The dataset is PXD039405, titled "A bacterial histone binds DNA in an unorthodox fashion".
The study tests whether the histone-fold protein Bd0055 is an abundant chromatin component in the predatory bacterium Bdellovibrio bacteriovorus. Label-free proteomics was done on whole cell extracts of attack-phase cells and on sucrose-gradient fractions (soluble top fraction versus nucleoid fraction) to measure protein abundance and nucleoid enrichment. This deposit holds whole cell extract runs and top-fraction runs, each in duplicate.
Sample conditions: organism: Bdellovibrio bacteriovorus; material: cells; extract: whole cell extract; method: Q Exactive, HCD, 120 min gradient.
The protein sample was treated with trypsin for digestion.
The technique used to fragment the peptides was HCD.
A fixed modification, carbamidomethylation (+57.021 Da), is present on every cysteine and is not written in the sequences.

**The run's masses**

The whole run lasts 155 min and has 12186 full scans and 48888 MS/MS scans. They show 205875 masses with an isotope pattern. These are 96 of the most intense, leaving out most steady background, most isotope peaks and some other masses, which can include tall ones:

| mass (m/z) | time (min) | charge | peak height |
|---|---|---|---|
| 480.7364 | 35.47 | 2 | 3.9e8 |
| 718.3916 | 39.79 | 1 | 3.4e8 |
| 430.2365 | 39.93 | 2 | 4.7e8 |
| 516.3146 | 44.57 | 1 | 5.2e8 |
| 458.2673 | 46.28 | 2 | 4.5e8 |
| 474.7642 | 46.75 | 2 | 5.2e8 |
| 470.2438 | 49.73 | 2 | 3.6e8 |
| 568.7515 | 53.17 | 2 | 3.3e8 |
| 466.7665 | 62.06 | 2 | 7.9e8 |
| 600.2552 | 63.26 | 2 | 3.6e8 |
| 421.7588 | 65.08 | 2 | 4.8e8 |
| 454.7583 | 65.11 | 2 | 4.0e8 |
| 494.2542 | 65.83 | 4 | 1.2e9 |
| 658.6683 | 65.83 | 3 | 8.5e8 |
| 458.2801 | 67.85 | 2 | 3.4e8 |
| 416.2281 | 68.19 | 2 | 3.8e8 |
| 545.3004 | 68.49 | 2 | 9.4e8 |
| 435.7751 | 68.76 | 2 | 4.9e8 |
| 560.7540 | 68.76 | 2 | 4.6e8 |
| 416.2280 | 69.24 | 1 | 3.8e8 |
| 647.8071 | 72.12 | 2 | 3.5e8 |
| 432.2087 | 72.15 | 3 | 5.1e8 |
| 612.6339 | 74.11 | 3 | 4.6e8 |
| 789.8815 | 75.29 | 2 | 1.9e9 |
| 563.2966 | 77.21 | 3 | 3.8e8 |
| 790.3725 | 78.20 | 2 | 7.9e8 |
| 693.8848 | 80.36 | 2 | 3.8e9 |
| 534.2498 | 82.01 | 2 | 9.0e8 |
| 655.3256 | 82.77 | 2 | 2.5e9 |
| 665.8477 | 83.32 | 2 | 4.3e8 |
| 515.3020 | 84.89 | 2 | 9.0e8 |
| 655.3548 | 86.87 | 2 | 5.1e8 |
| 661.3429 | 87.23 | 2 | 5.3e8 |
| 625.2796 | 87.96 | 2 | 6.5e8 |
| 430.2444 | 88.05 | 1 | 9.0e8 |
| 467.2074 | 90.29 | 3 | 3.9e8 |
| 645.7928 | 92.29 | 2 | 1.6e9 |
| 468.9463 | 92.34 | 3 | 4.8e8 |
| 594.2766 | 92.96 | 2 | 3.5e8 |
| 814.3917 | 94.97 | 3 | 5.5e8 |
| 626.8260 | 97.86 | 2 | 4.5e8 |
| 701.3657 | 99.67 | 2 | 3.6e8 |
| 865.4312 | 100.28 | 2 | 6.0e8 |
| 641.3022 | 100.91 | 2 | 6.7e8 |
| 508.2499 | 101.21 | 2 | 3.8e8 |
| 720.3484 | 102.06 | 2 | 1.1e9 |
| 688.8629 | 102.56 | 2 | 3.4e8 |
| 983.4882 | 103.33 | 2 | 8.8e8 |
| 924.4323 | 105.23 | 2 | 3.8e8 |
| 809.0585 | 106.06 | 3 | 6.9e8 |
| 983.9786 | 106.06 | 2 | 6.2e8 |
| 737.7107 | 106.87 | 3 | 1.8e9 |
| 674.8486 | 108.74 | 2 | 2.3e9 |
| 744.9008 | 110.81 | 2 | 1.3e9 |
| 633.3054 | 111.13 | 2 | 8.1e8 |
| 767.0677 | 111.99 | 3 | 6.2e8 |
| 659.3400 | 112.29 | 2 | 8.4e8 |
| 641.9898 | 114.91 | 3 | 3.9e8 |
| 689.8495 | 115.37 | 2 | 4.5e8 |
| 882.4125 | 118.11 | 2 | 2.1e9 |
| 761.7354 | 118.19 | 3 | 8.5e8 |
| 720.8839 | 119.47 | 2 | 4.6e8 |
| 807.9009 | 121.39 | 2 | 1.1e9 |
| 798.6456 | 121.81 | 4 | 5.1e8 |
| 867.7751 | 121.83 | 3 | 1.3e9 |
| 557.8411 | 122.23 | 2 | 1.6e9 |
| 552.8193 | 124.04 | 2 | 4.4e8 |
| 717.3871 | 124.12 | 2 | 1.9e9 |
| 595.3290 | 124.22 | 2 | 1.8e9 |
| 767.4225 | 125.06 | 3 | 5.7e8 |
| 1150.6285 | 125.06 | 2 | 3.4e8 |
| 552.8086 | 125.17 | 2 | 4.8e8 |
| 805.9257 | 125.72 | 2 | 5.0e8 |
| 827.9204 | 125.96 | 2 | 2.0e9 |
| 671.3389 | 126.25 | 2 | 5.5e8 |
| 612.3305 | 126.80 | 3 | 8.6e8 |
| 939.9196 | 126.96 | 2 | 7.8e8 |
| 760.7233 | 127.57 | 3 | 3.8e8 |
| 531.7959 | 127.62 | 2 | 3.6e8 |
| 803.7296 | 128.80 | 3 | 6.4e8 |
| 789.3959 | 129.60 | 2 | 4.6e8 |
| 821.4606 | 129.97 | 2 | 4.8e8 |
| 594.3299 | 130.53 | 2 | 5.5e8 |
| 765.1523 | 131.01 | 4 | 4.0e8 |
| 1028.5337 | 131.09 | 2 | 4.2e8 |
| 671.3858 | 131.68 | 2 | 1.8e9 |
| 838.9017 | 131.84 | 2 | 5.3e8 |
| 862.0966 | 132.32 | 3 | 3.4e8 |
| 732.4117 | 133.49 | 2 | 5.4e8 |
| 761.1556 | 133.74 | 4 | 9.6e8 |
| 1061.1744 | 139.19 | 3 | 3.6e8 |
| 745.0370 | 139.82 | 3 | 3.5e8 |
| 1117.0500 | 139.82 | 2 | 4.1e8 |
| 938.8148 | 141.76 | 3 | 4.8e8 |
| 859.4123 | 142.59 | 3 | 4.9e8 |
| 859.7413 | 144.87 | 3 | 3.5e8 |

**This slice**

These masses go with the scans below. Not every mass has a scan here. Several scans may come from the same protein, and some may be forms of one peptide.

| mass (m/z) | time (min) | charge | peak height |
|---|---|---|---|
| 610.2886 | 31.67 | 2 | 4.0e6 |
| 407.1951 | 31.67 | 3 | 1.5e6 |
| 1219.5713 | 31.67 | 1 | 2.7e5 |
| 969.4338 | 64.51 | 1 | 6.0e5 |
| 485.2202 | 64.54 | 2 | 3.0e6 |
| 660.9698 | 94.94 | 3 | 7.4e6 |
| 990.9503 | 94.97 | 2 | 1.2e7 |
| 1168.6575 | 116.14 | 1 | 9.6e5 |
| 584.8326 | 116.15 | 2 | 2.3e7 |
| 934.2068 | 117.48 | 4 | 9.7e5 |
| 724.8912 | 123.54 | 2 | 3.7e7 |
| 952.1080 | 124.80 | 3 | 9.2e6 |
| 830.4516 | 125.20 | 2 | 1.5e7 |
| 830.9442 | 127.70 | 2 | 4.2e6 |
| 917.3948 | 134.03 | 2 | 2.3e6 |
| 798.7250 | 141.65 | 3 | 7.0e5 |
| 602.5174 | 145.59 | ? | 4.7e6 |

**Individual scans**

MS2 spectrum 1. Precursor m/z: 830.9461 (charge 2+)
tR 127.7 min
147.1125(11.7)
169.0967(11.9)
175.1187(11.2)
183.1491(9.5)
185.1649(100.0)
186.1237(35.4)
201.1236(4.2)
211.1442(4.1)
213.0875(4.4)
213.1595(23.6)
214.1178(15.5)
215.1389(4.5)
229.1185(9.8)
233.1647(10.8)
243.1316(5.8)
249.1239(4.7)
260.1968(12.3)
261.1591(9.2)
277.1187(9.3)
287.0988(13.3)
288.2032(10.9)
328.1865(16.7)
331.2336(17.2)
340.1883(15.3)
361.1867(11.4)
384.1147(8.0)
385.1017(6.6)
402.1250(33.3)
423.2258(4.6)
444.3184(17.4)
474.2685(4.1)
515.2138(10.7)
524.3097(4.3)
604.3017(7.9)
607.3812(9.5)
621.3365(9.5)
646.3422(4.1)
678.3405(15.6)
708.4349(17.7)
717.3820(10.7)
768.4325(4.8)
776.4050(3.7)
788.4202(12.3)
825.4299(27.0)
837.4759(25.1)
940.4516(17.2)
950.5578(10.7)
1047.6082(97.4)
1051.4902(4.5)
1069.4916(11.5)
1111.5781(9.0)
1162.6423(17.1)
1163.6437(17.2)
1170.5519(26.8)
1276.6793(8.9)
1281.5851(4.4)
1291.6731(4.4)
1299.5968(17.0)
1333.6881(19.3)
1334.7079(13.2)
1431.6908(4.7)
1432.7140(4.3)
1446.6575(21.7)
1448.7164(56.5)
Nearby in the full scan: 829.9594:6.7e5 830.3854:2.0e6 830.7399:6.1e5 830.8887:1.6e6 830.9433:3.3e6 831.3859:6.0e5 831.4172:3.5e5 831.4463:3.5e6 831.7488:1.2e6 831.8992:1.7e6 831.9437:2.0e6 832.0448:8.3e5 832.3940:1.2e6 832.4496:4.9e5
Best match: VIN[Deamidated]GNDPIETYLALK
How sure: confident
Other contenders: nothing close
Labelled peaks: 147.1125 = y1 | 183.1491 = internal PI-CO | 185.1649 = a2 | 201.1236 = internal IN[Deamidated]-CO | 211.1442 = internal PI | 213.0875 = internal DP | 213.1595 = b2 | 215.1389 = internal IE-CO | 229.1185 = internal IN[Deamidated] | 243.1316 = internal IE | 260.1968 = y2 | 287.0988 = internal N[Deamidated]GN | 328.1865 = b3 | 331.2336 = y3 | 340.1883 = internal PIE | 402.1250 = internal N[Deamidated]GND | 444.3184 = y4 | 524.3097 = y9++ | 604.3017 = internal PIETY | 607.3812 = y5 | 708.4349 = y6 | 717.3820 = internal PIETYL | 837.4759 = y7 | 950.5578 = y8 | 1047.6082 = y9 | 1162.6423 = y10 | 1163.6437 = y10 isotope | 1276.6793 = y11 | 1333.6881 = y12 | 1431.6908 = y13-NH3 | 1448.7164 = y13

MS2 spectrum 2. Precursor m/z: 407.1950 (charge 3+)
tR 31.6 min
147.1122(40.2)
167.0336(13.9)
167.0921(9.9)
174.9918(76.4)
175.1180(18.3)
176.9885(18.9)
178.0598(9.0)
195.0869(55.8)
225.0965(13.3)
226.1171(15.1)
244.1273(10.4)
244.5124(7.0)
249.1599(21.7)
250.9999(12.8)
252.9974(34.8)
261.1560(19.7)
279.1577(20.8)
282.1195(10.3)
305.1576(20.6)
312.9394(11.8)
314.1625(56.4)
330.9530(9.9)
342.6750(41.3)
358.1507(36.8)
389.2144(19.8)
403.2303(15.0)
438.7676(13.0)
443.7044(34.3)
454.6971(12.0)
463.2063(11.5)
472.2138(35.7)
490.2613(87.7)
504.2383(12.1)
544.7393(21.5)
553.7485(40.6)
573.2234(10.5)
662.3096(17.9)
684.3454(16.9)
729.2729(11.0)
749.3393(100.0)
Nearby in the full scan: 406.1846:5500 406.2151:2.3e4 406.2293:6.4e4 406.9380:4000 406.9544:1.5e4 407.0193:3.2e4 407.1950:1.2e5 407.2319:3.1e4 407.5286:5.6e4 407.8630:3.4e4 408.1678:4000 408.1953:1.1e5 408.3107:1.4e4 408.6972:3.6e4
Best match: LYGHSSADGANK
How sure: confident
Other contenders: nothing close
Labelled peaks: 147.1122 = y1 | 244.1273 = y2-NH3 | 249.1599 = a2 | 261.1560 = y2 | 282.1195 = internal GHS | 358.1507 = internal YGH | 389.2144 = y4 | 443.7044 = y9++ | 463.2063 = y10-H2O++ | 472.2138 = y10++ | 504.2383 = y5 | 544.7393 = y11-H2O++ | 553.7485 = y11++ | 662.3096 = y7 | 749.3393 = y8

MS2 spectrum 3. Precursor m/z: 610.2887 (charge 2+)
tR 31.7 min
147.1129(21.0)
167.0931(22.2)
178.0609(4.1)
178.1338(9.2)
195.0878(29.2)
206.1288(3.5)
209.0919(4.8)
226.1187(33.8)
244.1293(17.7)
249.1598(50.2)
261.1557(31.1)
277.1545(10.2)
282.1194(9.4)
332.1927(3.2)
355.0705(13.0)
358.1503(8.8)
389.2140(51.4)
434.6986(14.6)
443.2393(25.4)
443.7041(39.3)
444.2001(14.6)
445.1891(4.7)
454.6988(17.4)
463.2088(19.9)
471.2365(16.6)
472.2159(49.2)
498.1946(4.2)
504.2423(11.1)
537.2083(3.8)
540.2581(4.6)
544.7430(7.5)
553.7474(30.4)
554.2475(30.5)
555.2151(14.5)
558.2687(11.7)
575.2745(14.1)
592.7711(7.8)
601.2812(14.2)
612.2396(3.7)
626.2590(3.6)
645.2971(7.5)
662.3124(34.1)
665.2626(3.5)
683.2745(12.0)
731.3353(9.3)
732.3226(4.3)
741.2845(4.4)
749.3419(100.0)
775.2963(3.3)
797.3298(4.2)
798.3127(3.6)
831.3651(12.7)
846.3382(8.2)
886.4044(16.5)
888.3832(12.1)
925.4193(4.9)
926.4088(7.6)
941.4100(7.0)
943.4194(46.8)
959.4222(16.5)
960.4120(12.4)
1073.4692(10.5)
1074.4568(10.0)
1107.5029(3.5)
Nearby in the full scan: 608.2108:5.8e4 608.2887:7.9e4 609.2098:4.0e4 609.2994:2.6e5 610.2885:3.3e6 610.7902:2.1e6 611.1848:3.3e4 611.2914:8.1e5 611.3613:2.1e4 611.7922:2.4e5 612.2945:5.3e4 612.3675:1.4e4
The same neutral mass as scan 2, in a different charge state and at about the same time. Recurring here: that scan's y2, y4, y5, y7, y8, y9++, y10++ and y11++.
Best match: LYGHSSADGANK
How sure: confident
Other contenders: nothing close
Labelled peaks: 147.1129 = y1 | 167.0931 = internal GH-CO | 195.0878 = internal GH | 244.1293 = y2-NH3 | 249.1598 = a2 | 261.1557 = y2 | 277.1545 = b2 | 282.1194 = internal GHS | 332.1927 = y3 | 358.1503 = internal YGH | 389.2140 = y4 | 434.6986 = y9-H2O++ | 443.2393 = a4 | 443.7041 = y9++ | 463.2088 = y10-H2O++ | 471.2365 = b4 | 472.2159 = y10++ | 504.2423 = y5 | 540.2581 = b5-H2O | 544.7430 = y11-H2O++ | 553.7474 = y11++ | 554.2475 = y11++ isotope | 558.2687 = b5 | 575.2745 = y6 | 601.2812 = prec-H2O++ | 645.2971 = b6 | 662.3124 = y7 | 731.3353 = y8-H2O | 732.3226 = y8-NH3 | 749.3419 = y8 | 831.3651 = b8 | 886.4044 = y9 | 888.3832 = b9 | 925.4193 = y10-H2O | 941.4100 = b10-H2O | 943.4194 = y10 | 959.4222 = b10 | 1073.4692 = b11

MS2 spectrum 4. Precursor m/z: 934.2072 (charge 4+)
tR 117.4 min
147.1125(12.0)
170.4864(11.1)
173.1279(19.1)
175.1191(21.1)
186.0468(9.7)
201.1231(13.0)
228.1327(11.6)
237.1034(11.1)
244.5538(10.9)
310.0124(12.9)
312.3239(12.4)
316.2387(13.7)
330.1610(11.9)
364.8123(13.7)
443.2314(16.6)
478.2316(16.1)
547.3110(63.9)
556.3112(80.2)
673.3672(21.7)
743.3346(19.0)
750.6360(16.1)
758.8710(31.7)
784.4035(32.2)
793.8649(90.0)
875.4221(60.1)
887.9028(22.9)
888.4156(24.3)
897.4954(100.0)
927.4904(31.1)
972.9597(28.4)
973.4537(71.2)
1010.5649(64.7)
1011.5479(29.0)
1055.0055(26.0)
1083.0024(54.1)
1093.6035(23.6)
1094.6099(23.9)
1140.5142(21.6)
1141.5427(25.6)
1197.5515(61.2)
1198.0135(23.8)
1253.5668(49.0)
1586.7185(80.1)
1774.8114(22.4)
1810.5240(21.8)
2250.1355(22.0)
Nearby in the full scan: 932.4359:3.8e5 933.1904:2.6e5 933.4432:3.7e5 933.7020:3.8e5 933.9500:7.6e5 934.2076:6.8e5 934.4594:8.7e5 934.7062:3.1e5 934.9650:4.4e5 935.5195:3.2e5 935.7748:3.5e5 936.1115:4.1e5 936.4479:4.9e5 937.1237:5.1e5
Best match: KGQELPMLITVQNN[Deamidated]GYGISTPYEGQHGETNIADR at M+2
How sure: probable
Other contenders: nothing close
Labelled peaks: 173.1279 = internal TV-CO | 175.1191 = y1 | 201.1231 = internal TV | 228.1327 = internal VQ | 443.2314 = b4 | 547.3110 = b10-H2O++ | 556.3112 = b5 | 784.4035 = b7 | 793.8649 = y14++ | 875.4221 = y8 | 887.9028 = y16++ | 897.4954 = b8 | 972.9597 = y18++ | 973.4537 = y18++ isotope | 1010.5649 = b9 | 1083.0024 = y20++ | 1093.6035 = b10-H2O | 1094.6099 = b10-H2O isotope | 1140.5142 = y21++ | 1197.5515 = y11 | 1586.7185 = y14 | 1774.8114 = y16

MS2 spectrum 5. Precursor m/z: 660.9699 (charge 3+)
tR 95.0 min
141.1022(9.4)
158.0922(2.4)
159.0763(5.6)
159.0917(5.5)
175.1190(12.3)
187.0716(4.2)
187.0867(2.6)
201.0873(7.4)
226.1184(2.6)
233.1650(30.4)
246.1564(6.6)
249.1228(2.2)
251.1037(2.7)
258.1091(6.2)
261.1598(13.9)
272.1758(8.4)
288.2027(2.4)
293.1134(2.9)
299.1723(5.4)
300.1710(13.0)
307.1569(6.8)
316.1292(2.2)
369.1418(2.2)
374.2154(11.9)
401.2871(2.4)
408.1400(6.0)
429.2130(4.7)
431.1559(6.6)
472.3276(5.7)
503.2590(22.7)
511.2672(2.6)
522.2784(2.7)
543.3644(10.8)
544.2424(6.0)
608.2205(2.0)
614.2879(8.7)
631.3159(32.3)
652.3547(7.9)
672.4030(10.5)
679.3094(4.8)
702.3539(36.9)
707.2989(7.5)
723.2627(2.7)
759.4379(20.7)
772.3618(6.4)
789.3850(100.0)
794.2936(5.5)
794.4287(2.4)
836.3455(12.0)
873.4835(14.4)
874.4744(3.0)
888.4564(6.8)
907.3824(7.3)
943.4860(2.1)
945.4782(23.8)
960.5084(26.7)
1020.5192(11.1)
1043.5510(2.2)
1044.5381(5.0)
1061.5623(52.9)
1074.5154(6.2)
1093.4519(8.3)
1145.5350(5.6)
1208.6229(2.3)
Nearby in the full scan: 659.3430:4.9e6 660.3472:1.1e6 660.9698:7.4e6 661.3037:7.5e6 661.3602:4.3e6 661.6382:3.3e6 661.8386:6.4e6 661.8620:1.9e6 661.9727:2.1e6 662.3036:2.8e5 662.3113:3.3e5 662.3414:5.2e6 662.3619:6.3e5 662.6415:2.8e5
Best match: IWEDYEAEGVSAQEQAR
How sure: confident
Other contenders: nothing close
Labelled peaks: 158.0922 = y1-NH3 | 159.0763 = internal SA | 159.0917 = imm. W | 175.1190 = y1 | 187.0716 = internal EG | 201.0873 = internal EA | 246.1564 = y2 | 258.1091 = internal QE | 272.1758 = a2 | 293.1134 = internal YE | 300.1710 = b2 | 307.1569 = y5-H2O++ | 316.1292 = internal WE | 374.2154 = y3 | 408.1400 = internal EDY | 429.2130 = b3 | 431.1559 = internal WED | 503.2590 = y4 | 544.2424 = b4 | 614.2879 = y5-NH3 | 631.3159 = y5 | 679.3094 = a5 | 702.3539 = y6 | 707.2989 = b5 | 772.3618 = y7-NH3 | 789.3850 = y7 | 836.3455 = b6 | 888.4564 = y8 | 907.3824 = b7 | 945.4782 = y9 | 1074.5154 = y10 | 1093.4519 = b9

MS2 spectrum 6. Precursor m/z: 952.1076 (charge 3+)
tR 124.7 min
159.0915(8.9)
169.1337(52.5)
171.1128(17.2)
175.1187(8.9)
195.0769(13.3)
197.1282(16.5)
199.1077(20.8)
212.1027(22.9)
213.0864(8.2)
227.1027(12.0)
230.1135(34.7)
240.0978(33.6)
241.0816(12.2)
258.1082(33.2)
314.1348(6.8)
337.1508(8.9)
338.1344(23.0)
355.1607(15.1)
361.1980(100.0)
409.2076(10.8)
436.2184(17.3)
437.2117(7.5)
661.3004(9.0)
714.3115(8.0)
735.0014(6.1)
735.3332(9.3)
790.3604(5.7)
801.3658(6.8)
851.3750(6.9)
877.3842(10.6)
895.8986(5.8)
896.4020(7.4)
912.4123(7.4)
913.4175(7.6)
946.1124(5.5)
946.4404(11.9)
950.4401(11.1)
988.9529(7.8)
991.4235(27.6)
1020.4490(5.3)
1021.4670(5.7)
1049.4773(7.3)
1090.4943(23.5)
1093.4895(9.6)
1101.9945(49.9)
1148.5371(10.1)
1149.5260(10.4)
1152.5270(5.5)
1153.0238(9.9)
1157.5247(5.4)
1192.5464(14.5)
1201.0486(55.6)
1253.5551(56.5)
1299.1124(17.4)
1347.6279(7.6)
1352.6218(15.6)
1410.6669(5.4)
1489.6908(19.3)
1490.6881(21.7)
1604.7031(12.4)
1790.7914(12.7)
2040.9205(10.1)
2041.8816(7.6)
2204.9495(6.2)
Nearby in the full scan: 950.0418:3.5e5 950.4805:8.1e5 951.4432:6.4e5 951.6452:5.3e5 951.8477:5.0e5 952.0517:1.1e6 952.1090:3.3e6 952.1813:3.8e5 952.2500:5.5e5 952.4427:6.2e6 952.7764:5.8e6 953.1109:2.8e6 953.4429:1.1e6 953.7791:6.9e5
Best match: QEPVPTPESVWDHVYVNSENADWR
How sure: confident
Other contenders: nothing close
Labelled peaks: 159.0915 = imm. W | 169.1337 = internal PV-CO | 171.1128 = internal PT-CO | 175.1187 = y1 | 197.1282 = internal PV | 199.1077 = internal PT | 227.1027 = internal EP | 230.1135 = a2 | 240.0978 = b2-H2O | 241.0816 = b2-NH3 | 258.1082 = b2 | 314.1348 = internal PES | 337.1508 = b3-H2O | 338.1344 = b3-NH3 | 355.1607 = b3 | 361.1980 = y2 | 436.2184 = b4-H2O | 661.3004 = y5 | 714.3115 = internal PESVWD | 877.3842 = y7 | 895.8986 = y14++ | 896.4020 = y14++ isotope | 946.1124 = prec-H2O+++ | 946.4404 = prec-NH3+++ | 988.9529 = y16++ | 991.4235 = y8 | 1090.4943 = y9 | 1093.4895 = y18-NH3++ | 1101.9945 = y18++ | 1152.5270 = y19++ | 1153.0238 = y19++ isotope | 1192.5464 = y20-NH3++ | 1201.0486 = y20++ | 1253.5551 = y10 | 1299.1124 = y22++ | 1347.6279 = b12-H2O | 1352.6218 = y11 | 1489.6908 = y12 | 1490.6881 = y12 isotope | 1604.7031 = y13 | 1790.7914 = y14

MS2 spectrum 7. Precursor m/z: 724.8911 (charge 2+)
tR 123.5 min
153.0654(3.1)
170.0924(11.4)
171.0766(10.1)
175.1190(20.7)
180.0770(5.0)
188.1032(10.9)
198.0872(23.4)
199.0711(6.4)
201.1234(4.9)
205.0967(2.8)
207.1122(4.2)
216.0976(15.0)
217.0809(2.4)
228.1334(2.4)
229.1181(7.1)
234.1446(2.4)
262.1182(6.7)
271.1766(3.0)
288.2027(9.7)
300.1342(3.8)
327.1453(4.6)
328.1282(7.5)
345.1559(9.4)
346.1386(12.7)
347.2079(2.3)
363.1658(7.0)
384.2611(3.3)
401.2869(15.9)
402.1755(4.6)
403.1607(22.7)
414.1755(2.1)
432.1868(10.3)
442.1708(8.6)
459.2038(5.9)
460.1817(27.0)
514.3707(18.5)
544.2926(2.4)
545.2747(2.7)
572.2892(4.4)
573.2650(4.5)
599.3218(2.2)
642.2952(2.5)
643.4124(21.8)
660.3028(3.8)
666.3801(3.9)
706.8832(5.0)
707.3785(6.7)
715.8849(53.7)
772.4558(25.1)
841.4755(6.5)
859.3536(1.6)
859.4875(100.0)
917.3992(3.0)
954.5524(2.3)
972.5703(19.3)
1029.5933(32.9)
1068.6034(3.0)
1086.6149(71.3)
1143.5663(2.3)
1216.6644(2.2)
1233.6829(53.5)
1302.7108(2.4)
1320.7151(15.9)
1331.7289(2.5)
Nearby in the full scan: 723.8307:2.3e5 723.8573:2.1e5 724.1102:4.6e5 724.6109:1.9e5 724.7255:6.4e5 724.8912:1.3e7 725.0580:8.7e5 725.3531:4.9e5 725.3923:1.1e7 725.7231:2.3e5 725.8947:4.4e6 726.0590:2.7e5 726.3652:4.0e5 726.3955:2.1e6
Best match: QSFGGLSEEILLR
How sure: confident
Other contenders: nothing close
Labelled peaks: 175.1190 = y1 | 188.1032 = a2 | 198.0872 = b2-H2O | 199.0711 = b2-NH3 | 201.1234 = internal LS | 205.0967 = internal FG | 216.0976 = b2 | 217.0809 = internal SE | 228.1334 = internal GGL | 262.1182 = internal FGG | 271.1766 = y2-NH3 | 288.2027 = y2 | 345.1559 = b3-H2O | 346.1386 = b3-NH3 | 363.1658 = b3 | 384.2611 = y3-NH3 | 401.2869 = y3 | 402.1755 = b4-H2O | 403.1607 = b4-NH3 | 460.1817 = b5-NH3 | 514.3707 = y4 | 573.2650 = b6-NH3 | 643.4124 = y5 | 660.3028 = b7-NH3 | 715.8849 = prec-H2O++ | 772.4558 = y6 | 841.4755 = y7-H2O | 859.4875 = y7 | 917.3992 = b9-H2O | 954.5524 = y8-H2O | 972.5703 = y8 | 1029.5933 = y9 | 1068.6034 = y10-H2O | 1086.6149 = y10 | 1143.5663 = b11-H2O | 1216.6644 = y11-NH3 | 1233.6829 = y11 | 1302.7108 = y12-H2O | 1320.7151 = y12

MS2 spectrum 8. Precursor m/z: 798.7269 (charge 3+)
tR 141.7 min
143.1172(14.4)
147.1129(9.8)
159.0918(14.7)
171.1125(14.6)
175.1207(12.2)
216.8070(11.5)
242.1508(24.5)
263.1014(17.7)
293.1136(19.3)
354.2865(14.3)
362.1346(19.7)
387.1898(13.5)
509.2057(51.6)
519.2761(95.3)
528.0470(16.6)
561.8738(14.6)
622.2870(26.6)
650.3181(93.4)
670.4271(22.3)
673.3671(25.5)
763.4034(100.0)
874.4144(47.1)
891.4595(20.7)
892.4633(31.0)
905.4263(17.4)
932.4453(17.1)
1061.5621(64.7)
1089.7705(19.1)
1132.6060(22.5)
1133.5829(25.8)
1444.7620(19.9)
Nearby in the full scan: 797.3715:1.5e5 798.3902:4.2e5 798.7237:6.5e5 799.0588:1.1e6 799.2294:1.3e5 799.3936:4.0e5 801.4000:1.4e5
Best match: not identified

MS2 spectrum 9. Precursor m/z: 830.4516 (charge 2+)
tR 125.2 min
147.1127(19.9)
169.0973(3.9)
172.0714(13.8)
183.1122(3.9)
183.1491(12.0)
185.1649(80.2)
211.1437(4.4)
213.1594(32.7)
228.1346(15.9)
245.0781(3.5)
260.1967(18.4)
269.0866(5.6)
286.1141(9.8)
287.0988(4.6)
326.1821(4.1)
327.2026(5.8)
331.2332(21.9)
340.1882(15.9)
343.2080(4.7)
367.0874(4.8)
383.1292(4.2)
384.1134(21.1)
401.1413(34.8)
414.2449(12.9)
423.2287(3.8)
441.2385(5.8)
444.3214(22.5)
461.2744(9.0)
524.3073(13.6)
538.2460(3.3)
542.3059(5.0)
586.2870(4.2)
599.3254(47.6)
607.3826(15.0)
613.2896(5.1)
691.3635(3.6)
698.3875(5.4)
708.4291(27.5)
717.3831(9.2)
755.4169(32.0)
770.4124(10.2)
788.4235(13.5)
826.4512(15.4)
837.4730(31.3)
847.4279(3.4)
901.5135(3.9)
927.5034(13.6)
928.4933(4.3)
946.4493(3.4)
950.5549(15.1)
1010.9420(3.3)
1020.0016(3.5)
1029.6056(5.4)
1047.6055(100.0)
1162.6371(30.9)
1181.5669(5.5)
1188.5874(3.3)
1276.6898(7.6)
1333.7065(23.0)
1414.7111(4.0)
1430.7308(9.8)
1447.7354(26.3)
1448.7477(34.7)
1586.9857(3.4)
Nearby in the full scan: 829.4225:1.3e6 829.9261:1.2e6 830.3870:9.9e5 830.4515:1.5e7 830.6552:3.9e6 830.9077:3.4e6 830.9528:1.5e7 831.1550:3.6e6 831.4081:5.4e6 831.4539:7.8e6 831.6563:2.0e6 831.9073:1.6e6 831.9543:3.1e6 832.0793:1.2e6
Relative to scan 1, this peptide measures about 0.99 Da lighter. Recurring here: scan 1's y6, y7, y8, y9, y9++, y10, y11 and y12. Moved by the same mass: that scan's b3 to 327.2026, y13 to 1447.7354.
Best match: VINGNDPIETYLALK
How sure: confident
Other contenders: nothing close
Labelled peaks: 147.1127 = y1 | 172.0714 = internal NG | 183.1491 = internal PI-CO | 185.1649 = a2 | 211.1437 = internal PI | 213.1594 = b2 | 228.1346 = internal IN | 260.1967 = y2 | 286.1141 = internal NGN | 287.0988 = internal GND | 327.2026 = b3 | 331.2332 = y3 | 340.1882 = internal PIE | 401.1413 = internal NGND | 444.3214 = y4 | 461.2744 = internal YLAL | 524.3073 = y9++ | 607.3826 = y5 | 613.2896 = b6 | 708.4291 = y6 | 717.3831 = internal PIETYL | 837.4730 = y7 | 950.5549 = y8 | 1029.6056 = y9-H2O | 1047.6055 = y9 | 1162.6371 = y10 | 1276.6898 = y11 | 1333.7065 = y12 | 1430.7308 = y13-NH3 | 1447.7354 = y13 | 1448.7477 = y13 isotope

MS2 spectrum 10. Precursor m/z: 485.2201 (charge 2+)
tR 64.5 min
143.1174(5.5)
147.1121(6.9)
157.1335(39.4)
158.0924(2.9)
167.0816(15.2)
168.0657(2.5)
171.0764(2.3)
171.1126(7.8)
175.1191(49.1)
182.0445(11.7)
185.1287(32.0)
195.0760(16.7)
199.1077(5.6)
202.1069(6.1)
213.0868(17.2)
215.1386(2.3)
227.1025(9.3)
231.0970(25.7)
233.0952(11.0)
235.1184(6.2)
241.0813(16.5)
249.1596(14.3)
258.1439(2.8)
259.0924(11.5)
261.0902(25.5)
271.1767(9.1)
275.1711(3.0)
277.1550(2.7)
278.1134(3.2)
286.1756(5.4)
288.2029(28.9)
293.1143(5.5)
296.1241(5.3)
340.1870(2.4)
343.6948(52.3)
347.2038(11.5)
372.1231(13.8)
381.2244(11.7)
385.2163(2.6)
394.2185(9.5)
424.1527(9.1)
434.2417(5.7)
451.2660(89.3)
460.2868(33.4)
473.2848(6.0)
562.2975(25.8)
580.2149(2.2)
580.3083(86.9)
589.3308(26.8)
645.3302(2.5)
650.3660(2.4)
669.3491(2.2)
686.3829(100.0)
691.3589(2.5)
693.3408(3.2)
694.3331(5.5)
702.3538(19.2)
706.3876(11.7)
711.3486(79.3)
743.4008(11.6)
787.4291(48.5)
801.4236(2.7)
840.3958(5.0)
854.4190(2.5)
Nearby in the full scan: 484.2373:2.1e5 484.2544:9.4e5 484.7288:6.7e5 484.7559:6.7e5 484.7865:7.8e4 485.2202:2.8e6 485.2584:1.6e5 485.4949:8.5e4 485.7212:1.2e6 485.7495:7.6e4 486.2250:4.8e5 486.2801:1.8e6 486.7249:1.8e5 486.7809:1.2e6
Best match: EEMEYIR
How sure: confident
Other contenders: nothing close
Labelled peaks: 158.0924 = y1-NH3 | 175.1191 = y1 | 231.0970 = a2 | 233.0952 = internal EM-CO | 241.0813 = b2-H2O | 249.1596 = internal YI-CO | 259.0924 = b2 | 261.0902 = internal EM | 271.1767 = y2-NH3 | 277.1550 = internal YI | 288.2029 = y2 | 293.1143 = internal EY | 372.1231 = b3-H2O | 424.1527 = internal MEY | 434.2417 = y3-NH3 | 451.2660 = y3 | 562.2975 = y4-H2O | 580.3083 = y4 | 693.3408 = y5-H2O | 711.3486 = y5 | 840.3958 = y6

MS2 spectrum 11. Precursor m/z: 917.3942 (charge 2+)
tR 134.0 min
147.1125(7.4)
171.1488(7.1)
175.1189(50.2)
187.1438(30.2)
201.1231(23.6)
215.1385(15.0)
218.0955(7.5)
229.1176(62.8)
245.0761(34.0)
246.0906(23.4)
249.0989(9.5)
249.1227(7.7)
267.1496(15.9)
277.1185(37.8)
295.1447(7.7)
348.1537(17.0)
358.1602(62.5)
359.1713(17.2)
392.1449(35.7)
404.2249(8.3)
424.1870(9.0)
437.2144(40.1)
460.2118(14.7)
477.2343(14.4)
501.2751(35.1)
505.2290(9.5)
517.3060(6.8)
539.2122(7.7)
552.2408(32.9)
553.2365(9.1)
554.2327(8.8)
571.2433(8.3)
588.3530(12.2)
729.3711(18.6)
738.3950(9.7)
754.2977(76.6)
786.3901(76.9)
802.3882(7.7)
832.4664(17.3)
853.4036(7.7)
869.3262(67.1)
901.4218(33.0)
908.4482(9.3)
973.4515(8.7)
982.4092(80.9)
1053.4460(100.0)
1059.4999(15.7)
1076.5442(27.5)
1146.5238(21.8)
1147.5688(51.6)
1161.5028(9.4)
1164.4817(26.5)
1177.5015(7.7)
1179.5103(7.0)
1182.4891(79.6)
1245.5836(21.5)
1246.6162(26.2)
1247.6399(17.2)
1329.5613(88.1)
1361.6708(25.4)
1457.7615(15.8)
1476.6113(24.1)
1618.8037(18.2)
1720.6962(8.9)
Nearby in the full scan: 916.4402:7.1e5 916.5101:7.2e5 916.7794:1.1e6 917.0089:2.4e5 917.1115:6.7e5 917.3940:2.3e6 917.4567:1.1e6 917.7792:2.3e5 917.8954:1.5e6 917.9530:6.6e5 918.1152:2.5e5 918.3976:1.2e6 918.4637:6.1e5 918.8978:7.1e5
Best match: IDEFFEALDSDDFDR
How sure: confident
Other contenders: nothing close
Labelled peaks: 175.1189 = y1 | 201.1231 = a2 | 229.1176 = b2 | 245.0761 = internal DE | 249.1227 = internal EF-CO | 267.1496 = internal FF-CO | 277.1185 = internal EF | 295.1447 = internal FF | 348.1537 = internal FEA | 358.1602 = b3 | 392.1449 = internal DEF | 424.1870 = internal EFF | 437.2144 = y3 | 477.2343 = a4 | 505.2290 = b4 | 539.2122 = internal DEFF | 552.2408 = y4 | 754.2977 = y6 | 869.3262 = y7 | 982.4092 = y8 | 1053.4460 = y9 | 1164.4817 = y10-H2O | 1182.4891 = y10 | 1329.5613 = y11 | 1720.6962 = y14

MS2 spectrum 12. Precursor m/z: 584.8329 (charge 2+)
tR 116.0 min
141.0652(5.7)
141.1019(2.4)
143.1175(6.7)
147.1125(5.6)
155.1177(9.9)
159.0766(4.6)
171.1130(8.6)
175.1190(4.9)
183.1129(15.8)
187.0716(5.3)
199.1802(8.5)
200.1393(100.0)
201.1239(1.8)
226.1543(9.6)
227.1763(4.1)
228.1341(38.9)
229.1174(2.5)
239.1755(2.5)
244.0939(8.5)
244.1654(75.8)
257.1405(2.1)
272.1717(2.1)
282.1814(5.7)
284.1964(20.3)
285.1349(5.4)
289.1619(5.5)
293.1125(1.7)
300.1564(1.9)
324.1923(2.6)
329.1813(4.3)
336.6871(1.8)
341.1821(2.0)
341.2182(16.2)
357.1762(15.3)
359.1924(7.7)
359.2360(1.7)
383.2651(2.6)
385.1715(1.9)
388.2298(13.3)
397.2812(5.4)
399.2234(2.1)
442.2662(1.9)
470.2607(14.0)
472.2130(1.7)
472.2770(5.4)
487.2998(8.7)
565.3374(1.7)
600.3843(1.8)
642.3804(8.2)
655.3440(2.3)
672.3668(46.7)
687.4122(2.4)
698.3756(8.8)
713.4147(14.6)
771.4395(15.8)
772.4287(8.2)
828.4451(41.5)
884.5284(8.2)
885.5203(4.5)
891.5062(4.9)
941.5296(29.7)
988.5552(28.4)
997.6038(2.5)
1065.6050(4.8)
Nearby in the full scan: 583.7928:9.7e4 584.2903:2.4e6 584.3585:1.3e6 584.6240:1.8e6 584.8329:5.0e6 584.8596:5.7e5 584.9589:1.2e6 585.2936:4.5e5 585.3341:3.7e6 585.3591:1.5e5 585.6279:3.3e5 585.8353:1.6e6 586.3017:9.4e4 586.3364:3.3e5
Best match: NLIDAGILDPK
How sure: confident
Other contenders: nothing close
Labelled peaks: 143.1175 = internal GI-CO | 147.1125 = y1 | 171.1130 = internal GI | 199.1802 = internal LI-CO | 200.1393 = a2 | 201.1239 = internal ID-CO | 226.1543 = y2-H2O | 227.1763 = internal LI | 228.1341 = b2 | 229.1174 = internal ID | 244.0939 = internal DAG | 244.1654 = y2 | 284.1964 = internal GIL | 300.1564 = internal IDA | 324.1923 = b3-NH3 | 341.1821 = y3-H2O | 341.2182 = b3 | 357.1762 = internal IDAG | 359.1924 = y3 | 399.2234 = internal GILD | 472.2770 = y4 | 642.3804 = y6 | 713.4147 = y7 | 828.4451 = y8 | 941.5296 = y9
Further peaks fit a co-eluting peptide: ADYEFHPGFSLVVGGR (3+), giving 175.1190 = y1 | 187.0716 = b2 | 289.1619 = y3 | 388.2298 = y4 | 487.2998 = y5 | 600.3843 = y6 | 687.4122 = y7 | 891.5062 = y9 | 988.5552 = y10

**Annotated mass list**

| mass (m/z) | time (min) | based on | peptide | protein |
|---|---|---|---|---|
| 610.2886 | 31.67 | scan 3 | LYGHSSADGANK | 2-oxoisovalerate dehydrogenase subunit alpha (Q6MP90) |
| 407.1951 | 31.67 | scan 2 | LYGHSSADGANK | 2-oxoisovalerate dehydrogenase subunit alpha (Q6MP90) |
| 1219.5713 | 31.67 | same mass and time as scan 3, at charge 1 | LYGHSSADGANK | 2-oxoisovalerate dehydrogenase subunit alpha (Q6MP90) |
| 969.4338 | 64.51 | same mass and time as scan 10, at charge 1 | EEMEYIR | 2-oxoisovalerate dehydrogenase subunit alpha (Q6MP90) |
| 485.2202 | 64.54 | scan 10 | EEMEYIR | 2-oxoisovalerate dehydrogenase subunit alpha (Q6MP90) |
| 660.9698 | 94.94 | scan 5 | IWEDYEAEGVSAQEQAR | 2-oxoisovalerate dehydrogenase subunit alpha (Q6MP90) |
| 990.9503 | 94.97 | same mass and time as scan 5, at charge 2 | IWEDYEAEGVSAQEQAR | 2-oxoisovalerate dehydrogenase subunit alpha (Q6MP90) |
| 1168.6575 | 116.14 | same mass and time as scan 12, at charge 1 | NLIDAGILDPK | 2-oxoisovalerate dehydrogenase subunit alpha (Q6MP90) |
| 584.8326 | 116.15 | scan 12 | NLIDAGILDPK | 2-oxoisovalerate dehydrogenase subunit alpha (Q6MP90) |
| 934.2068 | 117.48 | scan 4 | KGQELPMLITVQNN[Deamidated]GYGISTPYEGQHGETNIADR at M+2 | 2-oxoisovalerate dehydrogenase subunit alpha (Q6MP90) |
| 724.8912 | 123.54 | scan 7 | QSFGGLSEEILLR | 2-oxoisovalerate dehydrogenase subunit alpha (Q6MP90) |
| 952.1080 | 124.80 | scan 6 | QEPVPTPESVWDHVYVNSENADWR | 2-oxoisovalerate dehydrogenase subunit alpha (Q6MP90) |
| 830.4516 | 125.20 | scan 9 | VINGNDPIETYLALK | 2-oxoisovalerate dehydrogenase subunit alpha (Q6MP90) |
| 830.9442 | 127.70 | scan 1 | VIN[Deamidated]GNDPIETYLALK | 2-oxoisovalerate dehydrogenase subunit alpha (Q6MP90) |
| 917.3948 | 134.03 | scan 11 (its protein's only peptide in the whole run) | IDEFFEALDSDDFDR | Uncharacterized protein (Q6MH76) (rests on one peptide) |
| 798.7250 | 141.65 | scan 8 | unlabelled | - |
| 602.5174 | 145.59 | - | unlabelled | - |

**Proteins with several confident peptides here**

- Scans 1, 2, 3, 4, 5, 6, 7, 9, 10 and 12: 8 peptides of 2-oxoisovalerate dehydrogenase subunit alpha (Bd0972, Q6MP90). These scans cover residues 45-57, 215-248, 258-279, 294-305, 319-329 and 334-374 of its 376 residues.